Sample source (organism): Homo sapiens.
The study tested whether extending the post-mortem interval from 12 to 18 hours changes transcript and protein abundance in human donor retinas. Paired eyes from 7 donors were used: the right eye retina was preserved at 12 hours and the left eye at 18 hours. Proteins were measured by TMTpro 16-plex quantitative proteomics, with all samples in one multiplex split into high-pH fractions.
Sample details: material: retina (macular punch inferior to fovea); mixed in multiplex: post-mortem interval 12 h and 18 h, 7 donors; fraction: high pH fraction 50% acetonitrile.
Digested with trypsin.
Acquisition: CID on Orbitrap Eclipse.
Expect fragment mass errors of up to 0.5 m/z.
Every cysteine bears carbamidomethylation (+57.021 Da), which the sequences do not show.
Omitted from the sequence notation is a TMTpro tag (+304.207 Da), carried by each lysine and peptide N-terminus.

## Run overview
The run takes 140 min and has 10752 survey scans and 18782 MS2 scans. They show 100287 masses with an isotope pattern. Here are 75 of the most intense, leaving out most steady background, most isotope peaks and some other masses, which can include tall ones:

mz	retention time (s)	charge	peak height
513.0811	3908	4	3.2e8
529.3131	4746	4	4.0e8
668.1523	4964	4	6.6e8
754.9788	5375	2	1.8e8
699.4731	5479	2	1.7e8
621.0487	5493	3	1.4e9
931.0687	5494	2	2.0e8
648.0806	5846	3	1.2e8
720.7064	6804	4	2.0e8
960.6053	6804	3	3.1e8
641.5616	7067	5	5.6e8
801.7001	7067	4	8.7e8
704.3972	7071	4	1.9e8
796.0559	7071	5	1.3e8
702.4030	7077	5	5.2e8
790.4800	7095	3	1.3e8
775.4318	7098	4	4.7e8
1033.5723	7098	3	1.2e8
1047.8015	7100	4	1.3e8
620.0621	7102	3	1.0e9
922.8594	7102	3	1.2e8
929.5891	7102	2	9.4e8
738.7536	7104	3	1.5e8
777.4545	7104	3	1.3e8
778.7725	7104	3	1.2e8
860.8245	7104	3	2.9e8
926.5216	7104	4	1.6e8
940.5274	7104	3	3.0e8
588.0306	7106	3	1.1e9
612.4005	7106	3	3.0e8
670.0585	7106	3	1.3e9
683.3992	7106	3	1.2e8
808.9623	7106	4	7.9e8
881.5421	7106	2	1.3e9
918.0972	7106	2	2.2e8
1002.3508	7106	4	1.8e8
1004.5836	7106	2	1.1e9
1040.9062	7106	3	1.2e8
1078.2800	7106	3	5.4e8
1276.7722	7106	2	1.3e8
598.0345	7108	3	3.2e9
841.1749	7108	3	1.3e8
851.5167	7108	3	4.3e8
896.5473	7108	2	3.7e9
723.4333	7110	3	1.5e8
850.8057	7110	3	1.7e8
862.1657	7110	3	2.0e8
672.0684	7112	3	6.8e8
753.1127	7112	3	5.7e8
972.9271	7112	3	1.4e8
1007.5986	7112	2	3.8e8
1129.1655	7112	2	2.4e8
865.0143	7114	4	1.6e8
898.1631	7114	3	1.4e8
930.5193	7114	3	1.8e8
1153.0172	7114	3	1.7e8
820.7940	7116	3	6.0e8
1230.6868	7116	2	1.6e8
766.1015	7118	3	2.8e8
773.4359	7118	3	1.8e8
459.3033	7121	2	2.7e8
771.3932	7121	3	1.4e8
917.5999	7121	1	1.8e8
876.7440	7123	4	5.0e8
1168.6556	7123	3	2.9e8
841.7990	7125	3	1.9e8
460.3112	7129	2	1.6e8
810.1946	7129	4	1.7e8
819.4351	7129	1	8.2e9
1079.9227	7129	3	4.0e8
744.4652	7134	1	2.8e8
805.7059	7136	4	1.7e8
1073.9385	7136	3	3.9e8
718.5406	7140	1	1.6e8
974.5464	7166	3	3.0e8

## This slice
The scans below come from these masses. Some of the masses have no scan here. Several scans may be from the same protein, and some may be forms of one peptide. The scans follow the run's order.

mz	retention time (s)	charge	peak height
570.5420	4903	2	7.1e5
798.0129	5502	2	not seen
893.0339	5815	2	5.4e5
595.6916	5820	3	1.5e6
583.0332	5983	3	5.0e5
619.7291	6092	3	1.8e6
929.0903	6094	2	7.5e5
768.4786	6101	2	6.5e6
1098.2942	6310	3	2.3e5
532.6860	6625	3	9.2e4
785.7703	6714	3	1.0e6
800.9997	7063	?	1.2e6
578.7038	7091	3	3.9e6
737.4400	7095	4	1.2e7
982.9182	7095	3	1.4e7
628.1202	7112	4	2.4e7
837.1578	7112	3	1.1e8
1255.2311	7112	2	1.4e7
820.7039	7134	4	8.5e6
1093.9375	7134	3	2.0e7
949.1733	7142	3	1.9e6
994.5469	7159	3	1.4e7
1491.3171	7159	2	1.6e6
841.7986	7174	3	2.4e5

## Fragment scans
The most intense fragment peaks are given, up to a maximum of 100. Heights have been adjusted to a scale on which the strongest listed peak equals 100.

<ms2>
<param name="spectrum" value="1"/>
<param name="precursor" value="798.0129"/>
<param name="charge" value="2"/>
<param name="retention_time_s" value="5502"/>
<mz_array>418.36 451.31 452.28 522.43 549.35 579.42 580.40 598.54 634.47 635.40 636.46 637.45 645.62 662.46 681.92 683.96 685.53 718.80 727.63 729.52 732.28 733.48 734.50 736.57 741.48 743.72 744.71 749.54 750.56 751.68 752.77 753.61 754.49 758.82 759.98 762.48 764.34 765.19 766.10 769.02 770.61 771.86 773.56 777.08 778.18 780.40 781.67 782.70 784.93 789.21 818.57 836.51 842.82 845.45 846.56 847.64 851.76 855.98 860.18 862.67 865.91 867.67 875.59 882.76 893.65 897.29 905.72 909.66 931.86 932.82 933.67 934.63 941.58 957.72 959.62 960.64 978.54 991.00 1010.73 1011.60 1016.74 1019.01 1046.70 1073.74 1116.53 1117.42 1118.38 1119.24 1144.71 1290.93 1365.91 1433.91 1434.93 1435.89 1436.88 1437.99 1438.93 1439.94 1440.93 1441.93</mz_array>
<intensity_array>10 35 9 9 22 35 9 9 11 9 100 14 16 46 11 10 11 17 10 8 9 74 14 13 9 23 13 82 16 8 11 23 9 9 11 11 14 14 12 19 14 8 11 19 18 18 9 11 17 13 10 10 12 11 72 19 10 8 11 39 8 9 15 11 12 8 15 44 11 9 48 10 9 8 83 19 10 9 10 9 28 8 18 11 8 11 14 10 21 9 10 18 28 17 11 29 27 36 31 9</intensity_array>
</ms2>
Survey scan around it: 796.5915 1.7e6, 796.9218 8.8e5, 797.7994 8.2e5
Peak annotations:
933.67 y6
662.46 b3
451.31 y1
549.35 b2
1144.71 b8
1046.70 y7
789.21 prec-H2O^2+
634.47 a3
934.63 y6 M+1
452.28 b1
Putative IDs:
1) FPIVLVGNK, probability 45%

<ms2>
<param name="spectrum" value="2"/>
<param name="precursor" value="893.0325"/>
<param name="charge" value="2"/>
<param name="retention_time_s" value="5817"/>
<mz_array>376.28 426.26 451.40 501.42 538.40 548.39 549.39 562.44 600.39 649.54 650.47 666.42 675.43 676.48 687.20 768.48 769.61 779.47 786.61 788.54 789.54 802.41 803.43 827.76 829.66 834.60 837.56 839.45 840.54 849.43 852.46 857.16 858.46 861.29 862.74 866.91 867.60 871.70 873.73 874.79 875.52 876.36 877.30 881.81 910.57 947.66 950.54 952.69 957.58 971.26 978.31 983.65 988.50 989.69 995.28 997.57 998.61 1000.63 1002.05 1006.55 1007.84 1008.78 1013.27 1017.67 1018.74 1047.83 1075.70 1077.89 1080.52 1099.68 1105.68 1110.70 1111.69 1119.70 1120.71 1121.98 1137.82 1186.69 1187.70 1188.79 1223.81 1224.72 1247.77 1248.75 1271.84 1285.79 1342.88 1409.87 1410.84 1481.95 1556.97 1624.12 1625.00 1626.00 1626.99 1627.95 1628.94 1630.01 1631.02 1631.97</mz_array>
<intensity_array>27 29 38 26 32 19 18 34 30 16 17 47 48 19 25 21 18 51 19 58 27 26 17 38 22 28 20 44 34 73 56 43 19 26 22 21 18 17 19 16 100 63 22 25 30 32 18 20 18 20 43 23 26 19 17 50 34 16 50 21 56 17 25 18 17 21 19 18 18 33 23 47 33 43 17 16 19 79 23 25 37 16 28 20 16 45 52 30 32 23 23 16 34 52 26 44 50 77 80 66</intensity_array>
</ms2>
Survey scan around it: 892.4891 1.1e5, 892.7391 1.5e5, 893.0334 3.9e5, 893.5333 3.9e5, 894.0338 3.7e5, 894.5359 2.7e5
Peak annotations:
875.52 b5
876.36 b5 M+1
788.54 b4
779.47 y4
997.57 y6
675.43 b3
1110.70 y7
666.42 y3
1119.70 b7
451.40 y1
1223.81 y8
998.61 y6 M+1
562.44 b2
1111.69 y7 M+1
538.40 y2
1410.84 y9 M+1
910.57 y5
1409.87 y9
1247.77 b8
789.54 b4 M+1
376.28 b1
988.50 b6-H2O
1006.55 b6
1248.75 b8 M+1
676.48 b3 M+1
989.69 b6-H2O M+1
1120.71 b7 M+1
1224.72 y8 M+1
Putative IDs:
1) AWLLSMIQSK, probability 99%

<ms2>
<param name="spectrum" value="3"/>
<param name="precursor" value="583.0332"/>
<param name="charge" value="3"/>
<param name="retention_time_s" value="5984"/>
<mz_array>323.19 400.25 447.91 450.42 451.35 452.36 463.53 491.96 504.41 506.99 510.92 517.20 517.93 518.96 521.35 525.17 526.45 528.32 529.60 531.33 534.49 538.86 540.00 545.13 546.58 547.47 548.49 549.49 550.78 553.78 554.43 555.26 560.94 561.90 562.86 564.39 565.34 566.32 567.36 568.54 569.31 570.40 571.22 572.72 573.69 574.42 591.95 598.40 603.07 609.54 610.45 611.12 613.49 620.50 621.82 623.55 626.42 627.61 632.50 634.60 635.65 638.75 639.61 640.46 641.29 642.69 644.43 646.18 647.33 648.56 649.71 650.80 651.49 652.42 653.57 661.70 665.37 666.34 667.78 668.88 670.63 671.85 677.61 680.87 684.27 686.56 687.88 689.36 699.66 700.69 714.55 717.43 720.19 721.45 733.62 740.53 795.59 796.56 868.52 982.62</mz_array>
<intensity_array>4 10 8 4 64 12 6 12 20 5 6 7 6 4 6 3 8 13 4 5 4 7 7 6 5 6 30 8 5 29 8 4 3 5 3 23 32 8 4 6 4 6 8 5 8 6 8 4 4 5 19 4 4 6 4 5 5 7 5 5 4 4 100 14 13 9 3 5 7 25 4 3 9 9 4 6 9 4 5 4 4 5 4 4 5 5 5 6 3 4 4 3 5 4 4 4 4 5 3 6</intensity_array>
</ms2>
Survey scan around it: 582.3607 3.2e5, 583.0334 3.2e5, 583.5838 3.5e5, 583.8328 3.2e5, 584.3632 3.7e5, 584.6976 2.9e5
Peak annotations:
639.61 b10-H2O^2+
451.35 y1
548.49 b8^2+
648.56 b10^2+
564.39 y2
504.41 y7-H2O^2+
491.96 b7^2+
452.36 y1 M+1
651.49 y3
574.42 b3
982.62 b7
721.45 b4
868.52 b5
Putative IDs:
1) VAVFFGGLSIK with an M+1 precursor, probability 90%

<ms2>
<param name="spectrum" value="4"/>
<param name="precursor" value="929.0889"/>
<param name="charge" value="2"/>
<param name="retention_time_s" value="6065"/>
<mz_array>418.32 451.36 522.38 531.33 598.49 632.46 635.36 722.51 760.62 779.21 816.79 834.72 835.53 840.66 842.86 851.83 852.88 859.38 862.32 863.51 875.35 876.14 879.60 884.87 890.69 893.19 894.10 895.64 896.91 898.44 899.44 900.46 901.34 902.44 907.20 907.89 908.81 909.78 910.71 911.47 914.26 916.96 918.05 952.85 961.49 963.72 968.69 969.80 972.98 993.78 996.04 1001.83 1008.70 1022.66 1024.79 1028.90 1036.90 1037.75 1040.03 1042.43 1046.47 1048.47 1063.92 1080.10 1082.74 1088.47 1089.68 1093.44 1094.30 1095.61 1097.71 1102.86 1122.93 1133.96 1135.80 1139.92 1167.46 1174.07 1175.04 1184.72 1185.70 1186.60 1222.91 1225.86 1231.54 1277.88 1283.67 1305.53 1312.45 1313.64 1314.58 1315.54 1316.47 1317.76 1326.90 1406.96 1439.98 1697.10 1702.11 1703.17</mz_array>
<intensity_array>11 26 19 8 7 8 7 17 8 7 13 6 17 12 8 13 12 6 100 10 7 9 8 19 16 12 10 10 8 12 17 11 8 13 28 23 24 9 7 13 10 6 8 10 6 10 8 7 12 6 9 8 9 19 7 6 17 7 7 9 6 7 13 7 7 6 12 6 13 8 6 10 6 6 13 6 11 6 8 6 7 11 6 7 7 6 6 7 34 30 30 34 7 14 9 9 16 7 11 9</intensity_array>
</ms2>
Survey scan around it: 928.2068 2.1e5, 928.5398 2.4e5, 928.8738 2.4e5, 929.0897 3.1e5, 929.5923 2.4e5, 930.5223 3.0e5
Peak annotations:
451.36 y1
1022.66 b6
522.38 y2
835.53 y5
722.51 y4
1439.98 y10
1317.76 b9-H2O
1135.80 b7
418.32 b1
1326.90 y9
1406.96 b10
531.33 b2
632.46 b3
760.62 b4
635.36 y3
1225.86 y8
1222.91 b8
1097.71 y7
Putative IDs:
1) LLTQYVLSLAK, probability 99%

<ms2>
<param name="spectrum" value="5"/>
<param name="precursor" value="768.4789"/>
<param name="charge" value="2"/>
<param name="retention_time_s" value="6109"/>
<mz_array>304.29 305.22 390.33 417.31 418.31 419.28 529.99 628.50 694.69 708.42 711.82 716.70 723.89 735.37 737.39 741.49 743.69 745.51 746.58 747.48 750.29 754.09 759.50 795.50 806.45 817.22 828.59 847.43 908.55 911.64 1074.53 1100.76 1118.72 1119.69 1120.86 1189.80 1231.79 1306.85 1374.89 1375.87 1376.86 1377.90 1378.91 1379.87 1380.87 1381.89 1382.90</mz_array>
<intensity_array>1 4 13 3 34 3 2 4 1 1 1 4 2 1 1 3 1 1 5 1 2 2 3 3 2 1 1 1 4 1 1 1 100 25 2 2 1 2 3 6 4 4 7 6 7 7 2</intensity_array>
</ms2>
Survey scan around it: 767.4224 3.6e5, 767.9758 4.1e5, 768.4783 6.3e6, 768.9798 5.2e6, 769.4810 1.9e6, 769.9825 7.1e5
Peak annotations:
1118.72 y10
418.31 b1
1119.69 y10 M+1
390.33 a1
908.55 y8
628.50 b3
419.28 b1 M+1
759.50 prec-H2O^2+
741.49 b4
795.50 y7
1189.80 b8
911.64 b6-H2O
828.59 b5
Putative IDs:
1) IPILSTFLTAR, probability 99%

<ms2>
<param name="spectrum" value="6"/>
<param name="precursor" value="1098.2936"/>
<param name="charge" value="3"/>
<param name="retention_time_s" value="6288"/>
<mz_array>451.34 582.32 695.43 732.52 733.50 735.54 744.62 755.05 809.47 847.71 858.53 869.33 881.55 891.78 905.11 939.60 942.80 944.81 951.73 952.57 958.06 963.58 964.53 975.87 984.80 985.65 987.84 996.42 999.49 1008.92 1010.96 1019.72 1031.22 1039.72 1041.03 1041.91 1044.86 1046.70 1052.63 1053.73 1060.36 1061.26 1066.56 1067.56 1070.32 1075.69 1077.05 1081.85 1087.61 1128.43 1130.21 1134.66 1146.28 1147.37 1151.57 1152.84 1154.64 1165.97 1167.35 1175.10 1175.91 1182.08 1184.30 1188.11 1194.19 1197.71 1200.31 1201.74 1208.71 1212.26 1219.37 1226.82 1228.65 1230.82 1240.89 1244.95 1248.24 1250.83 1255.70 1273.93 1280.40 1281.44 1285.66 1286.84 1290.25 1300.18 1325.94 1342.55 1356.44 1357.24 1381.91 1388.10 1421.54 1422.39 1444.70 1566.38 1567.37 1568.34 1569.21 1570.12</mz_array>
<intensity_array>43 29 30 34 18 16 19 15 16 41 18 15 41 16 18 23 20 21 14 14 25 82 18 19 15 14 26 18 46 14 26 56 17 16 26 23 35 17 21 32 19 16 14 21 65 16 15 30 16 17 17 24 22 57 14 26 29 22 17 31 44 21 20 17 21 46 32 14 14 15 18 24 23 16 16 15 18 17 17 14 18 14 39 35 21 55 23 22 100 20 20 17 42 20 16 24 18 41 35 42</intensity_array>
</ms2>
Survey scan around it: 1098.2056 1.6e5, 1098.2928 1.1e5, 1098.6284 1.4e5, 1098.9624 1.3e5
Peak annotations:
1356.44 b19^2+
1070.32 b14^2+
1019.72 b13^2+
1300.18 b18^2+
1197.71 b16-H2O^2+
451.34 y1
881.55 y5
695.43 y3
1154.64 y7
582.32 y2
1067.56 y6
1381.91 y19^2+
1060.36 y15^2+
744.62 b9^2+
1255.70 y8
1273.93 b7
Putative IDs:
1) LLKPGGVLTYCNLTSWGELMK, probability 99%

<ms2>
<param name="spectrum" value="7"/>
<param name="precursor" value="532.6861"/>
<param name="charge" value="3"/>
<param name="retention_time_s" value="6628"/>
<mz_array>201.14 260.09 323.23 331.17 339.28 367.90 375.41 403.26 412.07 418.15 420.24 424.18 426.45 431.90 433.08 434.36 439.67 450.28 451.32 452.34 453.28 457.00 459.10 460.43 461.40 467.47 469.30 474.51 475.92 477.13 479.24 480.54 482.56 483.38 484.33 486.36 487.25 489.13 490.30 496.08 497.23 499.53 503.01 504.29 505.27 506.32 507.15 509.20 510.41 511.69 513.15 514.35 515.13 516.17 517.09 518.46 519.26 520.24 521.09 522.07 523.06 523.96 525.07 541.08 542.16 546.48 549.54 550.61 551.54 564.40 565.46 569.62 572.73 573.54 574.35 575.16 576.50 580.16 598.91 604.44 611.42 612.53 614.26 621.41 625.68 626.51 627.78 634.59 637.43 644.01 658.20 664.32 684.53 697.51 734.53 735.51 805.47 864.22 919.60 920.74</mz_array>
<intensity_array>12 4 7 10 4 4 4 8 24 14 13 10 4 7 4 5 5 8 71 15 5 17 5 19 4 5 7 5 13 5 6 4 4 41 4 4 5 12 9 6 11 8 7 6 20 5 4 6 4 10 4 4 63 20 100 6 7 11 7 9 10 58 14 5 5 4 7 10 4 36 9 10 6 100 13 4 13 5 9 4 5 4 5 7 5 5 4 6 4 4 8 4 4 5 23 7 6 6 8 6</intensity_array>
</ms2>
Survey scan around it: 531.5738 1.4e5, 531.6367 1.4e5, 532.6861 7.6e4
Peak annotations:
573.54 b8^2+
517.09 b7^2+
451.32 y1
564.40 y2
734.53 y4
460.43 b6^2+
452.34 y1 M+1
424.18 y5^2+
565.46 y2 M+1
919.60 b6
735.51 y4 M+1
920.74 b6 M+1
Putative IDs:
1) MLSLLGILK, probability 99%

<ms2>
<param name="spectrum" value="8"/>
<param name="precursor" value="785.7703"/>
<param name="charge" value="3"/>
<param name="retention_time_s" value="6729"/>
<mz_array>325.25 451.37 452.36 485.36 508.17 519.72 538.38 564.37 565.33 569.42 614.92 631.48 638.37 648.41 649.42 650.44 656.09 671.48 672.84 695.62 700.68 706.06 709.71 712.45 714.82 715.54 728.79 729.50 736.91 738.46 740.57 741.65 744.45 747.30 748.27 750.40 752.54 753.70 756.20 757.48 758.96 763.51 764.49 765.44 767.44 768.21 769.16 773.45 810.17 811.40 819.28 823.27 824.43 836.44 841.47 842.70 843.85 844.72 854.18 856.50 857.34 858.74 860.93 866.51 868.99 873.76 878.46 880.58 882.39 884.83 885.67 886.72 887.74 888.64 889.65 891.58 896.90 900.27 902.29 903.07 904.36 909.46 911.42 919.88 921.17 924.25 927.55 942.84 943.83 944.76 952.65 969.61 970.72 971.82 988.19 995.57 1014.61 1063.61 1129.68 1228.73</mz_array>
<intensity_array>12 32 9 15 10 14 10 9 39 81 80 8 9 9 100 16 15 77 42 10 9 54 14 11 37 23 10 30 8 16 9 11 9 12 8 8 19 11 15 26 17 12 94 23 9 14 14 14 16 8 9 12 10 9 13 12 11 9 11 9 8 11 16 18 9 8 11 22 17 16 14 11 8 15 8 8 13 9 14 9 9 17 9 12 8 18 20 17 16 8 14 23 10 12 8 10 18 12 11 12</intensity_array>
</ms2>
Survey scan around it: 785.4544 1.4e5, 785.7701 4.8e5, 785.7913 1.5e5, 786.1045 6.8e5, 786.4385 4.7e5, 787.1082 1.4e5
Peak annotations:
649.42 y3
764.49 y4
614.92 b7^2+
671.48 b8^2+
706.06 b9-H2O^2+
565.33 b6^2+
714.82 b9^2+
451.37 y1
765.44 y4 M+1
969.61 b5
927.55 y5
1014.61 y6
650.44 y3 M+1
888.64 y12^2+
952.65 y13^2+ or b5-NH3
1228.73 b7
1129.68 b6
854.18 b11^2+
970.72 b5 M+1
564.37 y7^2+
856.50 b4
750.40 y10^2+
631.48 y3-H2O
Putative IDs:
1) FQYLLCVLSYDPTK, probability 99%

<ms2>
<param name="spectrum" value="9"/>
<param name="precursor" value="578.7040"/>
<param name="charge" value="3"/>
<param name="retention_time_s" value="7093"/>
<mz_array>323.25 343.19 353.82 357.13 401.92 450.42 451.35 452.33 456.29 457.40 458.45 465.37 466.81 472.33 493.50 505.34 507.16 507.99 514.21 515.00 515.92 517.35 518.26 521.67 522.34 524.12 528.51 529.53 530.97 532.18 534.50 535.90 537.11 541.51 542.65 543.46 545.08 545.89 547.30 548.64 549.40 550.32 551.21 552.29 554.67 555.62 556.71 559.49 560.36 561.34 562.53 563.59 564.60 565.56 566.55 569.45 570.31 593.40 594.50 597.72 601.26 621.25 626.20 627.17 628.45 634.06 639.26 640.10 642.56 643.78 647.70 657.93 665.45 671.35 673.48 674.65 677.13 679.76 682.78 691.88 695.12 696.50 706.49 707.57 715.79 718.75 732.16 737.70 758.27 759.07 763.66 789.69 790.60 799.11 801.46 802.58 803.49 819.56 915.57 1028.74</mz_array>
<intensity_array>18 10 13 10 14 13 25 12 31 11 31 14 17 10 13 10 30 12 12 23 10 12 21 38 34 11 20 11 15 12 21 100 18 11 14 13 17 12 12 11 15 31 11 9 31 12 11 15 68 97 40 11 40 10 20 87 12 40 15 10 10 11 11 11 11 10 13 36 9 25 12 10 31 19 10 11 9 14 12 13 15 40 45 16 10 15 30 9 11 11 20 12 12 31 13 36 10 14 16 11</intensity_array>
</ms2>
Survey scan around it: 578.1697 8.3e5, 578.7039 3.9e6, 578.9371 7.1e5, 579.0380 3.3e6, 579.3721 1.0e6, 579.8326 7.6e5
Peak annotations:
560.36 b3
706.49 y6
696.50 b10^2+
593.40 y5
802.58 b5
640.10 b9^2+
456.29 y4
458.45 b6^2+
732.16 b11^2+
515.00 b7^2+
466.81 y8^2+
915.57 b6 or y8-NH3
707.57 y6 M+1
594.50 y5 M+1
819.56 y7
353.82 y6^2+
1028.74 b7
457.40 y4 M+1
803.49 b5 M+1
343.19 y3
673.48 b4
Putative IDs:
1) LAALELILHLAPR, probability 99%

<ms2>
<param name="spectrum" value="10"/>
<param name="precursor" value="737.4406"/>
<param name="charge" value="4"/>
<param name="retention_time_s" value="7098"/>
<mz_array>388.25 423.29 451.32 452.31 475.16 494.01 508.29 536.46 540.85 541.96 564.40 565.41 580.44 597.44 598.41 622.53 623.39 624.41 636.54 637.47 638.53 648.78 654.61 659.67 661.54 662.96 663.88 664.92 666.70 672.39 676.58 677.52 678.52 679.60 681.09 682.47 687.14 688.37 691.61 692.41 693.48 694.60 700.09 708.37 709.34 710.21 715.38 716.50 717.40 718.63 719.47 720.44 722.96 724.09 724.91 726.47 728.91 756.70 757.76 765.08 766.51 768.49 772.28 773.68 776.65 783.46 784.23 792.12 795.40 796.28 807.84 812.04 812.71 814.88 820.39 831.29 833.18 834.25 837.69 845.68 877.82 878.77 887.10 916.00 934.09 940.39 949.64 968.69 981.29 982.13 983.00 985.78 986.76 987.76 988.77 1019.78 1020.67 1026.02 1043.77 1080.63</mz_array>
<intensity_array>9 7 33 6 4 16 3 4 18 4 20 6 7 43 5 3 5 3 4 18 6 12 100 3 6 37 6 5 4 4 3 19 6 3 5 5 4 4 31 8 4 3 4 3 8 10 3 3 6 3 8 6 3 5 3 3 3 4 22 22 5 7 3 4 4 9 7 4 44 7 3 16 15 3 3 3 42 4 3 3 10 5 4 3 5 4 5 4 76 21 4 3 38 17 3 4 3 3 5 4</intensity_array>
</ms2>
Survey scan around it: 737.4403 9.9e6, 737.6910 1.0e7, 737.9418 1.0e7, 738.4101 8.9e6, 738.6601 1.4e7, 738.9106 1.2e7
Peak annotations:
981.29 b12^2+
597.44 b8^2+
986.76 y6
662.96 b9^2+
451.32 y1
691.61 b10^2+
765.08 b11^2+
564.40 y2
677.52 y3
540.85 b7^2+
987.76 y6 M+1
494.01 y6^2+
812.04 y9^2+
877.82 y10^2+
710.21 y7^2+
783.46 y8^2+
678.52 y3 M+1
565.41 y2 M+1
949.64 b6
1080.63 b7
776.65 y4
Putative IDs:
1) FDDPGLMLMGFKPLVLLK, probability 99%

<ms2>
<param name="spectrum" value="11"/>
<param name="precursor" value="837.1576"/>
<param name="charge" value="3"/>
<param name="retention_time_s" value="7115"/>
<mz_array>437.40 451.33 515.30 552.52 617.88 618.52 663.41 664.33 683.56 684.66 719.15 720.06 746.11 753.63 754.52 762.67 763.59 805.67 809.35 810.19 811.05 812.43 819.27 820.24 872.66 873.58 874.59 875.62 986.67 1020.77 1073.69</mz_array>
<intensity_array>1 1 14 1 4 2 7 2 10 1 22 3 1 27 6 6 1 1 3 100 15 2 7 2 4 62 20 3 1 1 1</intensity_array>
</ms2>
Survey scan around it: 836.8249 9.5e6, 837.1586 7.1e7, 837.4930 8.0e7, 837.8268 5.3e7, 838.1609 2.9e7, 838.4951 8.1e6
Peak annotations:
810.19 b12-H2O^2+
873.58 y5
753.63 b11-H2O^2+
719.15 b10^2+
874.59 y5 M+1
683.56 b9^2+
663.41 y3
819.27 b12^2+
762.67 b11^2+
617.88 b8^2+
664.33 y3 M+1
Putative IDs:
1) LEQFVSILMASIPLPDK, probability 90%

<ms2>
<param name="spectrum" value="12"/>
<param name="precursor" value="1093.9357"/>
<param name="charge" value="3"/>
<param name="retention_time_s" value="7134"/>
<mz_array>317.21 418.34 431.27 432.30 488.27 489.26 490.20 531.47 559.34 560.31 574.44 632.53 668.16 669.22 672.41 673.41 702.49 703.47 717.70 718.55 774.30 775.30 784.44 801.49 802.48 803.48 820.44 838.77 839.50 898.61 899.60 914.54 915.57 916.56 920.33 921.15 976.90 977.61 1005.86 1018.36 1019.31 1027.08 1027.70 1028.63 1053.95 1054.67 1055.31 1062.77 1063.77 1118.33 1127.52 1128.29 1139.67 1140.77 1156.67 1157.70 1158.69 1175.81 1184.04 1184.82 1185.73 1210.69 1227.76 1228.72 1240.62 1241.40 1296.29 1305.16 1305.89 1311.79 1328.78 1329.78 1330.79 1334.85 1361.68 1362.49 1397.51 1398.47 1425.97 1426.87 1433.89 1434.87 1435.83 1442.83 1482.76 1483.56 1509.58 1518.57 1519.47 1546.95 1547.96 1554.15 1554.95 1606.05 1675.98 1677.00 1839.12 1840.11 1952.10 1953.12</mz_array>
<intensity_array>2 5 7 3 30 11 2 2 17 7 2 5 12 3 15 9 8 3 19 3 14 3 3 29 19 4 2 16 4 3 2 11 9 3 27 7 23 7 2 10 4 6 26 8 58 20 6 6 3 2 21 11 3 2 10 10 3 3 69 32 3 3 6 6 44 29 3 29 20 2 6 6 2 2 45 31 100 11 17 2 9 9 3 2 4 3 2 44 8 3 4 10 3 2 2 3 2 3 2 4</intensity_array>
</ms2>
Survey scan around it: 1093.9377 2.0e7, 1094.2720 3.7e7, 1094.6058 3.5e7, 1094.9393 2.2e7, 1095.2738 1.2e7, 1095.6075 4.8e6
Peak annotations:
1184.04 b20^2+
1053.95 b18-H2O^2+
1361.68 b23^2+
1240.62 b21^2+
488.27 y5
1305.16 b22^2+
801.49 y8
920.33 b15^2+
1027.70 y10
976.90 b16^2+
1127.52 b19^2+
802.48 y8 M+1
717.70 b12^2+
559.34 y6
838.77 b14^2+
672.41 y7
668.16 b11^2+
489.26 y5 M+1
914.54 y9
1018.36 b17-H2O^2+
1156.67 y11
1434.87 b12 M+1
1433.89 b12
1028.63 y10 M+1
702.49 b5
560.31 y6 M+1
431.27 y4
1027.08 b17^2+
1227.76 y12
1062.77 b18^2+
1228.72 y12 M+1
1328.78 y13
1329.78 y13 M+1
418.34 b1
1139.67 y11-NH3
898.61 b7
1546.95 b13
703.47 b5 M+1
784.44 y8-NH3
1210.69 y12-NH3
1675.98 b14
574.44 b3
1118.33 b19-H2O^2+
1334.85 b11
1952.10 b16
899.60 b7 M+1
1140.77 y11-NH3 M+1
317.21 y3
1839.12 b15
Putative IDs:
1) IGVGAPVYMAAVLEYLTAEILELAGNAAR, probability 99%

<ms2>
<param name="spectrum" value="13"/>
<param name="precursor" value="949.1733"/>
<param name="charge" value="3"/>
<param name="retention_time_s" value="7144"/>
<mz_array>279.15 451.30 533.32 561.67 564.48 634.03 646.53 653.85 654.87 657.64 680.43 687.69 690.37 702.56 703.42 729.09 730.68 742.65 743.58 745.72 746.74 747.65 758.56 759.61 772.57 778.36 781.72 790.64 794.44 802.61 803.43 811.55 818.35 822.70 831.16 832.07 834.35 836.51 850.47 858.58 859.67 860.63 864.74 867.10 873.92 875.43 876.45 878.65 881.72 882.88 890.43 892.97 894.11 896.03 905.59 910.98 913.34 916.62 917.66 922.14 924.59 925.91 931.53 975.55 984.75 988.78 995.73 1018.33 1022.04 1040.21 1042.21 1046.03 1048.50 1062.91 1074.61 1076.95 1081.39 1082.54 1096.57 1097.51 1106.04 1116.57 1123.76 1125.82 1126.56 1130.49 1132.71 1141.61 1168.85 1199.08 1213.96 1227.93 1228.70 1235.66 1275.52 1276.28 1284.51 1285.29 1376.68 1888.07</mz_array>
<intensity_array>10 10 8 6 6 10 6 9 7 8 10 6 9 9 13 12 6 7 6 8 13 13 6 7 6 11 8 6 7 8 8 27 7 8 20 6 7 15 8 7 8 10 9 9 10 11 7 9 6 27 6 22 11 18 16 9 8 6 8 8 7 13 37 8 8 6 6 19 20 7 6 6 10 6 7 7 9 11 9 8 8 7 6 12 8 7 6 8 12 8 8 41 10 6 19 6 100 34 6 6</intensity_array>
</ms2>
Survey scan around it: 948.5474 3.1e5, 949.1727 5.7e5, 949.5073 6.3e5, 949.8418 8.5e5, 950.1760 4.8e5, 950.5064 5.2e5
Peak annotations:
1284.51 b21^2+
1227.93 b20^2+
811.55 y7
831.16 b12-H2O^2+
1018.33 b16^2+
925.91 b14^2+
703.42 b9^2+
1125.82 b18^2+
875.43 b13^2+
1082.54 b17^2+
680.43 b3
279.15 y2
1096.57 y10
533.32 b2
924.59 y8
1116.57 b18-H2O^2+
794.44 y7-NH3
1132.71 b7
890.43 b5
790.64 b11^2+
Putative IDs:
1) DLFPLLECLSSVATALQSGFLPY, probability 90%

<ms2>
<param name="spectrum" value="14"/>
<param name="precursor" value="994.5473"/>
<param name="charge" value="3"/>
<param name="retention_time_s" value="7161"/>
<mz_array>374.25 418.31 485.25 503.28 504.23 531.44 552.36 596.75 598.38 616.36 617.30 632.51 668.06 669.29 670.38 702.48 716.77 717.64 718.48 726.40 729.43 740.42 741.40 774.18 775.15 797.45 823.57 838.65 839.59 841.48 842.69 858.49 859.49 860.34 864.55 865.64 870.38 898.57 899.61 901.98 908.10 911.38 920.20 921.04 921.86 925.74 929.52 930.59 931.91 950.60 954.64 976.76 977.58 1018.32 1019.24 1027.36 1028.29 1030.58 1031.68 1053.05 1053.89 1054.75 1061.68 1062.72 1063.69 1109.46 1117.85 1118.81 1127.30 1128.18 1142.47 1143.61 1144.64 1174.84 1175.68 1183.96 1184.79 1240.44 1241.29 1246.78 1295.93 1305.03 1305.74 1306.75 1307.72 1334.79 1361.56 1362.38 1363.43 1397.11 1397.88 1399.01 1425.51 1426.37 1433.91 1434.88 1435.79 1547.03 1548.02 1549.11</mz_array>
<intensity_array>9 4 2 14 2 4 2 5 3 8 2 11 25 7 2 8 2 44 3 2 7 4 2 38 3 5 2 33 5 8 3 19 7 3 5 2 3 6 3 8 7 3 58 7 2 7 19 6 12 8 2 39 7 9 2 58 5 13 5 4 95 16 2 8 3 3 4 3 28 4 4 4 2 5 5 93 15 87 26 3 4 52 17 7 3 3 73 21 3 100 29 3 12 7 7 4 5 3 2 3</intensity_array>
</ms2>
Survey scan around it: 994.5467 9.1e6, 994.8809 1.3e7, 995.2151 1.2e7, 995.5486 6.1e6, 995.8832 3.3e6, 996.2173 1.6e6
Relative to scan 12, the neutral mass is about 298.17 Da lighter. Shared peaks include scan 12's b16^2+, b17^2+, b18^2+, b19^2+, b20^2+, b21^2+, b22^2+ and b23^2+. Moved by the same mass: scan 12's y7 to 374.25 (y4 here), y8 to 503.28 (y5 here), y9 to 616.36 (y6 here), y10 to 729.43 (y7 here), y11 to 858.49 (y8 here).
Peak annotations:
1397.11 b24^2+
1053.89 b18-H2O^2+
1183.96 b20^2+
1240.44 b21^2+
1361.56 b23^2+
920.20 b15^2+
1027.36 b17^2+
1305.03 b22^2+
717.64 b12^2+
976.76 b16^2+
774.18 b13^2+
838.65 b14^2+
1127.30 b19^2+
668.06 b11^2+
858.49 y8
929.52 y9
503.28 y5
1030.58 y10
1425.51 b25^2+
632.51 b10^2+
1018.32 b17-H2O^2+
374.25 y4
1062.72 b18^2+
841.48 y8-NH3
616.36 y6
702.48 b5
1433.91 b12
859.49 y8 M+1
729.43 y7
898.57 b7
930.59 y9 M+1
1031.68 y10 M+1
1435.79 y13
1143.61 y11
1434.88 b12 M+1
418.31 b1
1334.79 b11
899.61 b7 M+1
598.38 y6-H2O
1547.03 b13
1548.02 b13 M+1
504.23 y5 M+1
617.30 y6 M+1
1144.64 y11 M+1
485.25 y5-H2O
1061.68 b8
Putative IDs:
1) IGVGAPVYMAAVLEYLTAEILELAGN, probability 90%

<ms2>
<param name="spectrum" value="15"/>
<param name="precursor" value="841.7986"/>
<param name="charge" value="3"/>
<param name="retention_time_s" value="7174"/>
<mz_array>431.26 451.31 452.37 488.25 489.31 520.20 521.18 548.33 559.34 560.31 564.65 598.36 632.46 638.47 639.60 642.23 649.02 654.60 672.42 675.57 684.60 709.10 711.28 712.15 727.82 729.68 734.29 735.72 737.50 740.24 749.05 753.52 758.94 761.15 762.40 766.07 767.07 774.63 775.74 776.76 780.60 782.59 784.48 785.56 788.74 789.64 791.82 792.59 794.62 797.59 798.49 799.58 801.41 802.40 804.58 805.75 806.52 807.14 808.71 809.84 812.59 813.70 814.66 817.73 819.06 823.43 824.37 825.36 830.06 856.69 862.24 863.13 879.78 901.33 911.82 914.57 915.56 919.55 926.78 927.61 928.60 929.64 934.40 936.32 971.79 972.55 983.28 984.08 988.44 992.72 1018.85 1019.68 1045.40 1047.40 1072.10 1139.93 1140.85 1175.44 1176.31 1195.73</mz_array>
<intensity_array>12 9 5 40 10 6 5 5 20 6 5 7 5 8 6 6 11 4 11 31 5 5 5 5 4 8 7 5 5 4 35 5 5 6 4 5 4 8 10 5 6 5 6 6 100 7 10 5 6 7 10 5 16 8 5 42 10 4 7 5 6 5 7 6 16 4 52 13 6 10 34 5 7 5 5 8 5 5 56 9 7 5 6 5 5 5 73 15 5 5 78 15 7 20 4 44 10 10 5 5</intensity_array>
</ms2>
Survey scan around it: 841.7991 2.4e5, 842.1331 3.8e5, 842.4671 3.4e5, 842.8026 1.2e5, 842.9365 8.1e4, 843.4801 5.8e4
Relative to scan 12, this peptide measures about 756.41 Da lighter. Shared peaks include that scan's y4, y5, y6, y7, y8 and y9. Shifted by that mass, divided by the ion's charge: scan 12's b14 to 919.55 (b6 here), b16 to 1195.73 (b8 here), b17^2+ to 649.02 (b9^2+ here), b19^2+ to 749.05 (b11^2+ here), b20^2+ to 805.75 (b12^2+ here).
Peak annotations:
1018.85 b16^2+
983.28 b15^2+
926.78 b14^2+
1139.93 b19^2+
805.75 b12^2+
488.25 y5
749.05 b11^2+
862.24 b13^2+
675.57 b10-H2O^2+
1047.40 b17^2+
559.34 y6
801.41 y8
431.26 y4
649.02 b9^2+
672.42 y7
1175.44 b20^2+
802.40 y8 M+1
914.57 y9
915.56 y9 M+1
919.55 b6
1195.73 b8
Putative IDs:
1) MAAVLEYLTAEILELAGNAAR, probability 90%

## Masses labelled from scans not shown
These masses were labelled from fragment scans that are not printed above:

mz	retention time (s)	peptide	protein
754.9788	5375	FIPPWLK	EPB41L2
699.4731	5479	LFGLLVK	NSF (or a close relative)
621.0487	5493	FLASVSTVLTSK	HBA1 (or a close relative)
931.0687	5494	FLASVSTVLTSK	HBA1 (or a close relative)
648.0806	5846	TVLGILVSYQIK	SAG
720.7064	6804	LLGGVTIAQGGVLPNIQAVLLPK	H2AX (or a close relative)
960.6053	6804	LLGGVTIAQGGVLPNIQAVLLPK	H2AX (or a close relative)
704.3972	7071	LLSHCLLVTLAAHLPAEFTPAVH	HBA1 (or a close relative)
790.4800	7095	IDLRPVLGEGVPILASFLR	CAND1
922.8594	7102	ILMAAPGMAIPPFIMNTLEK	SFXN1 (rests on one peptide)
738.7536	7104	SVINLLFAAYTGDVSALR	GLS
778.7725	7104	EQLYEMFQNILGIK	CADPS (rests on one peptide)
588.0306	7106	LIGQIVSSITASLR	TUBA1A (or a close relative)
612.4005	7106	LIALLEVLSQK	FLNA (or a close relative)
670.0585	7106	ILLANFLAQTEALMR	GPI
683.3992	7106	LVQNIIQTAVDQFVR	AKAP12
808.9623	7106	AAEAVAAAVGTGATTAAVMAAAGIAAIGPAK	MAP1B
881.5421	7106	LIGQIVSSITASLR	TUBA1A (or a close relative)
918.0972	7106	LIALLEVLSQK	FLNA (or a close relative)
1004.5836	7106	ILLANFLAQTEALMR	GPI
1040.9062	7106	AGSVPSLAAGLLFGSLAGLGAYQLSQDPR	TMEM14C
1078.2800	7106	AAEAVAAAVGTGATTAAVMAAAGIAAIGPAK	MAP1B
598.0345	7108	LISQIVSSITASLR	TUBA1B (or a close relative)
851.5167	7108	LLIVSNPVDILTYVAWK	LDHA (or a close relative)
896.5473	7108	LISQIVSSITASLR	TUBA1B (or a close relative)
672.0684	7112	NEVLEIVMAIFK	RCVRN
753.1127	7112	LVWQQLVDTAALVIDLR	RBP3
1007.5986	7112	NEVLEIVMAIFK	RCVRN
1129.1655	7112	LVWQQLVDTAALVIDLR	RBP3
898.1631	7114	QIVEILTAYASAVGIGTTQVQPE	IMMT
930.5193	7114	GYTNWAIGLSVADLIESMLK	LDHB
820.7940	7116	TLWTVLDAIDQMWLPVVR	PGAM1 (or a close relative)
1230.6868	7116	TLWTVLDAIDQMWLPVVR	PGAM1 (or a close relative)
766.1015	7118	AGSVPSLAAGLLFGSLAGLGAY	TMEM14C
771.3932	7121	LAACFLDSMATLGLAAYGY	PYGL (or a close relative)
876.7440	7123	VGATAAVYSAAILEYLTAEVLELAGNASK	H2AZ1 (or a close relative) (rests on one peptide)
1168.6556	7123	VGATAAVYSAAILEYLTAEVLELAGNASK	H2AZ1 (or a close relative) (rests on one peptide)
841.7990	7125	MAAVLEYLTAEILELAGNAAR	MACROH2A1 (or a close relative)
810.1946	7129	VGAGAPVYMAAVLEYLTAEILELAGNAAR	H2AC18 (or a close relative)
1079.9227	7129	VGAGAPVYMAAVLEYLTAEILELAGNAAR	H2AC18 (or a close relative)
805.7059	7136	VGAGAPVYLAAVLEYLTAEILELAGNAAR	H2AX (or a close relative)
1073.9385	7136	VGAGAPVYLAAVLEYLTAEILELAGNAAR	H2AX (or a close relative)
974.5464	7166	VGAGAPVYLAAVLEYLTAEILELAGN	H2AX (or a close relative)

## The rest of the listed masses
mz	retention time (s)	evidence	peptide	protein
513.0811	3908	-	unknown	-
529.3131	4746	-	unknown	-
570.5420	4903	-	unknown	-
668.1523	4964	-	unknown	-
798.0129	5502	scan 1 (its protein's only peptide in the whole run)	FPIVLVGNK (only a guess)	DIRAS3, if the peptide is right (rests on one peptide)
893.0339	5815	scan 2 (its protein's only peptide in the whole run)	AWLLSMIQSK	NXF1 (rests on one peptide)
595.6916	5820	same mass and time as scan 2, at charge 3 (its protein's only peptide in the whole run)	AWLLSMIQSK	NXF1 (rests on one peptide)
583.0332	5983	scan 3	VAVFFGGLSIK with an M+1 precursor	DDX39B
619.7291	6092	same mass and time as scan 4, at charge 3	LLTQYVLSLAK	AP3B2
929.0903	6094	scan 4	LLTQYVLSLAK	AP3B2
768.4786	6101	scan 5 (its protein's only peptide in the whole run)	IPILSTFLTAR	NCDN (rests on one peptide)
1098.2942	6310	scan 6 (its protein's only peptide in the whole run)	LLKPGGVLTYCNLTSWGELMK	GAMT (rests on one peptide)
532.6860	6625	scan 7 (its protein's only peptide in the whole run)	MLSLLGILK	IFT81 (rests on one peptide)
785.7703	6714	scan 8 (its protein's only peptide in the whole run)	FQYLLCVLSYDPTK	TPMT (rests on one peptide)
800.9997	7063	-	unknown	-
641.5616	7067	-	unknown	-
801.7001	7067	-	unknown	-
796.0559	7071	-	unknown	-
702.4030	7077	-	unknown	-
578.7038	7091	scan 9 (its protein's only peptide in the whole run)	LAALELILHLAPR	PIK3R4 (rests on one peptide)
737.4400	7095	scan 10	FDDPGLMLMGFKPLVLLK	XRCC6
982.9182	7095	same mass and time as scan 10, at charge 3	FDDPGLMLMGFKPLVLLK	XRCC6
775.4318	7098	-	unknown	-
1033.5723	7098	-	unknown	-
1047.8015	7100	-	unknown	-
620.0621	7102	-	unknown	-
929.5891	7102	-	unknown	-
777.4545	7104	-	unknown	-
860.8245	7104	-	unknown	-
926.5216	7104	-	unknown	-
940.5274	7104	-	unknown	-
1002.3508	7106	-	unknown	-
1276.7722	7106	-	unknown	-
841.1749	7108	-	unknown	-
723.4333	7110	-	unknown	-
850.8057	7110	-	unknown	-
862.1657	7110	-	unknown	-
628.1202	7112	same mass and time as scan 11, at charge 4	LEQFVSILMASIPLPDK	PNP
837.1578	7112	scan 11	LEQFVSILMASIPLPDK	PNP
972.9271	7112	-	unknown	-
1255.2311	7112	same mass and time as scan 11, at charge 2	LEQFVSILMASIPLPDK	PNP
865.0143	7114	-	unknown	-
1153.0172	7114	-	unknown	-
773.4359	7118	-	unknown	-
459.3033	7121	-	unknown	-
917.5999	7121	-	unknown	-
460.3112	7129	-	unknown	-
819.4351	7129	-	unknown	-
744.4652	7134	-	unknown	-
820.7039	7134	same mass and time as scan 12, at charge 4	IGVGAPVYMAAVLEYLTAEILELAGNAAR	MACROH2A1
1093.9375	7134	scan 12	IGVGAPVYMAAVLEYLTAEILELAGNAAR	MACROH2A1
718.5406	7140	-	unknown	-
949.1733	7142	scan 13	DLFPLLECLSSVATALQSGFLPY	TNPO2 (or a close relative)
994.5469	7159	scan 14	IGVGAPVYMAAVLEYLTAEILELAGN	MACROH2A1
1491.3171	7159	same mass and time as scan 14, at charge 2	IGVGAPVYMAAVLEYLTAEILELAGN	MACROH2A1
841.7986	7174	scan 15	MAAVLEYLTAEILELAGNAAR	MACROH2A1 (or a close relative)

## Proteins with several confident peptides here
- Scans 12, 14 and 15: 3 peptides of Core histone macro-H2A.1 (MACROH2A1, O75367). These scans cover residues 41-69 of its 369 residues. 1 of the peptides could also come from a close relative.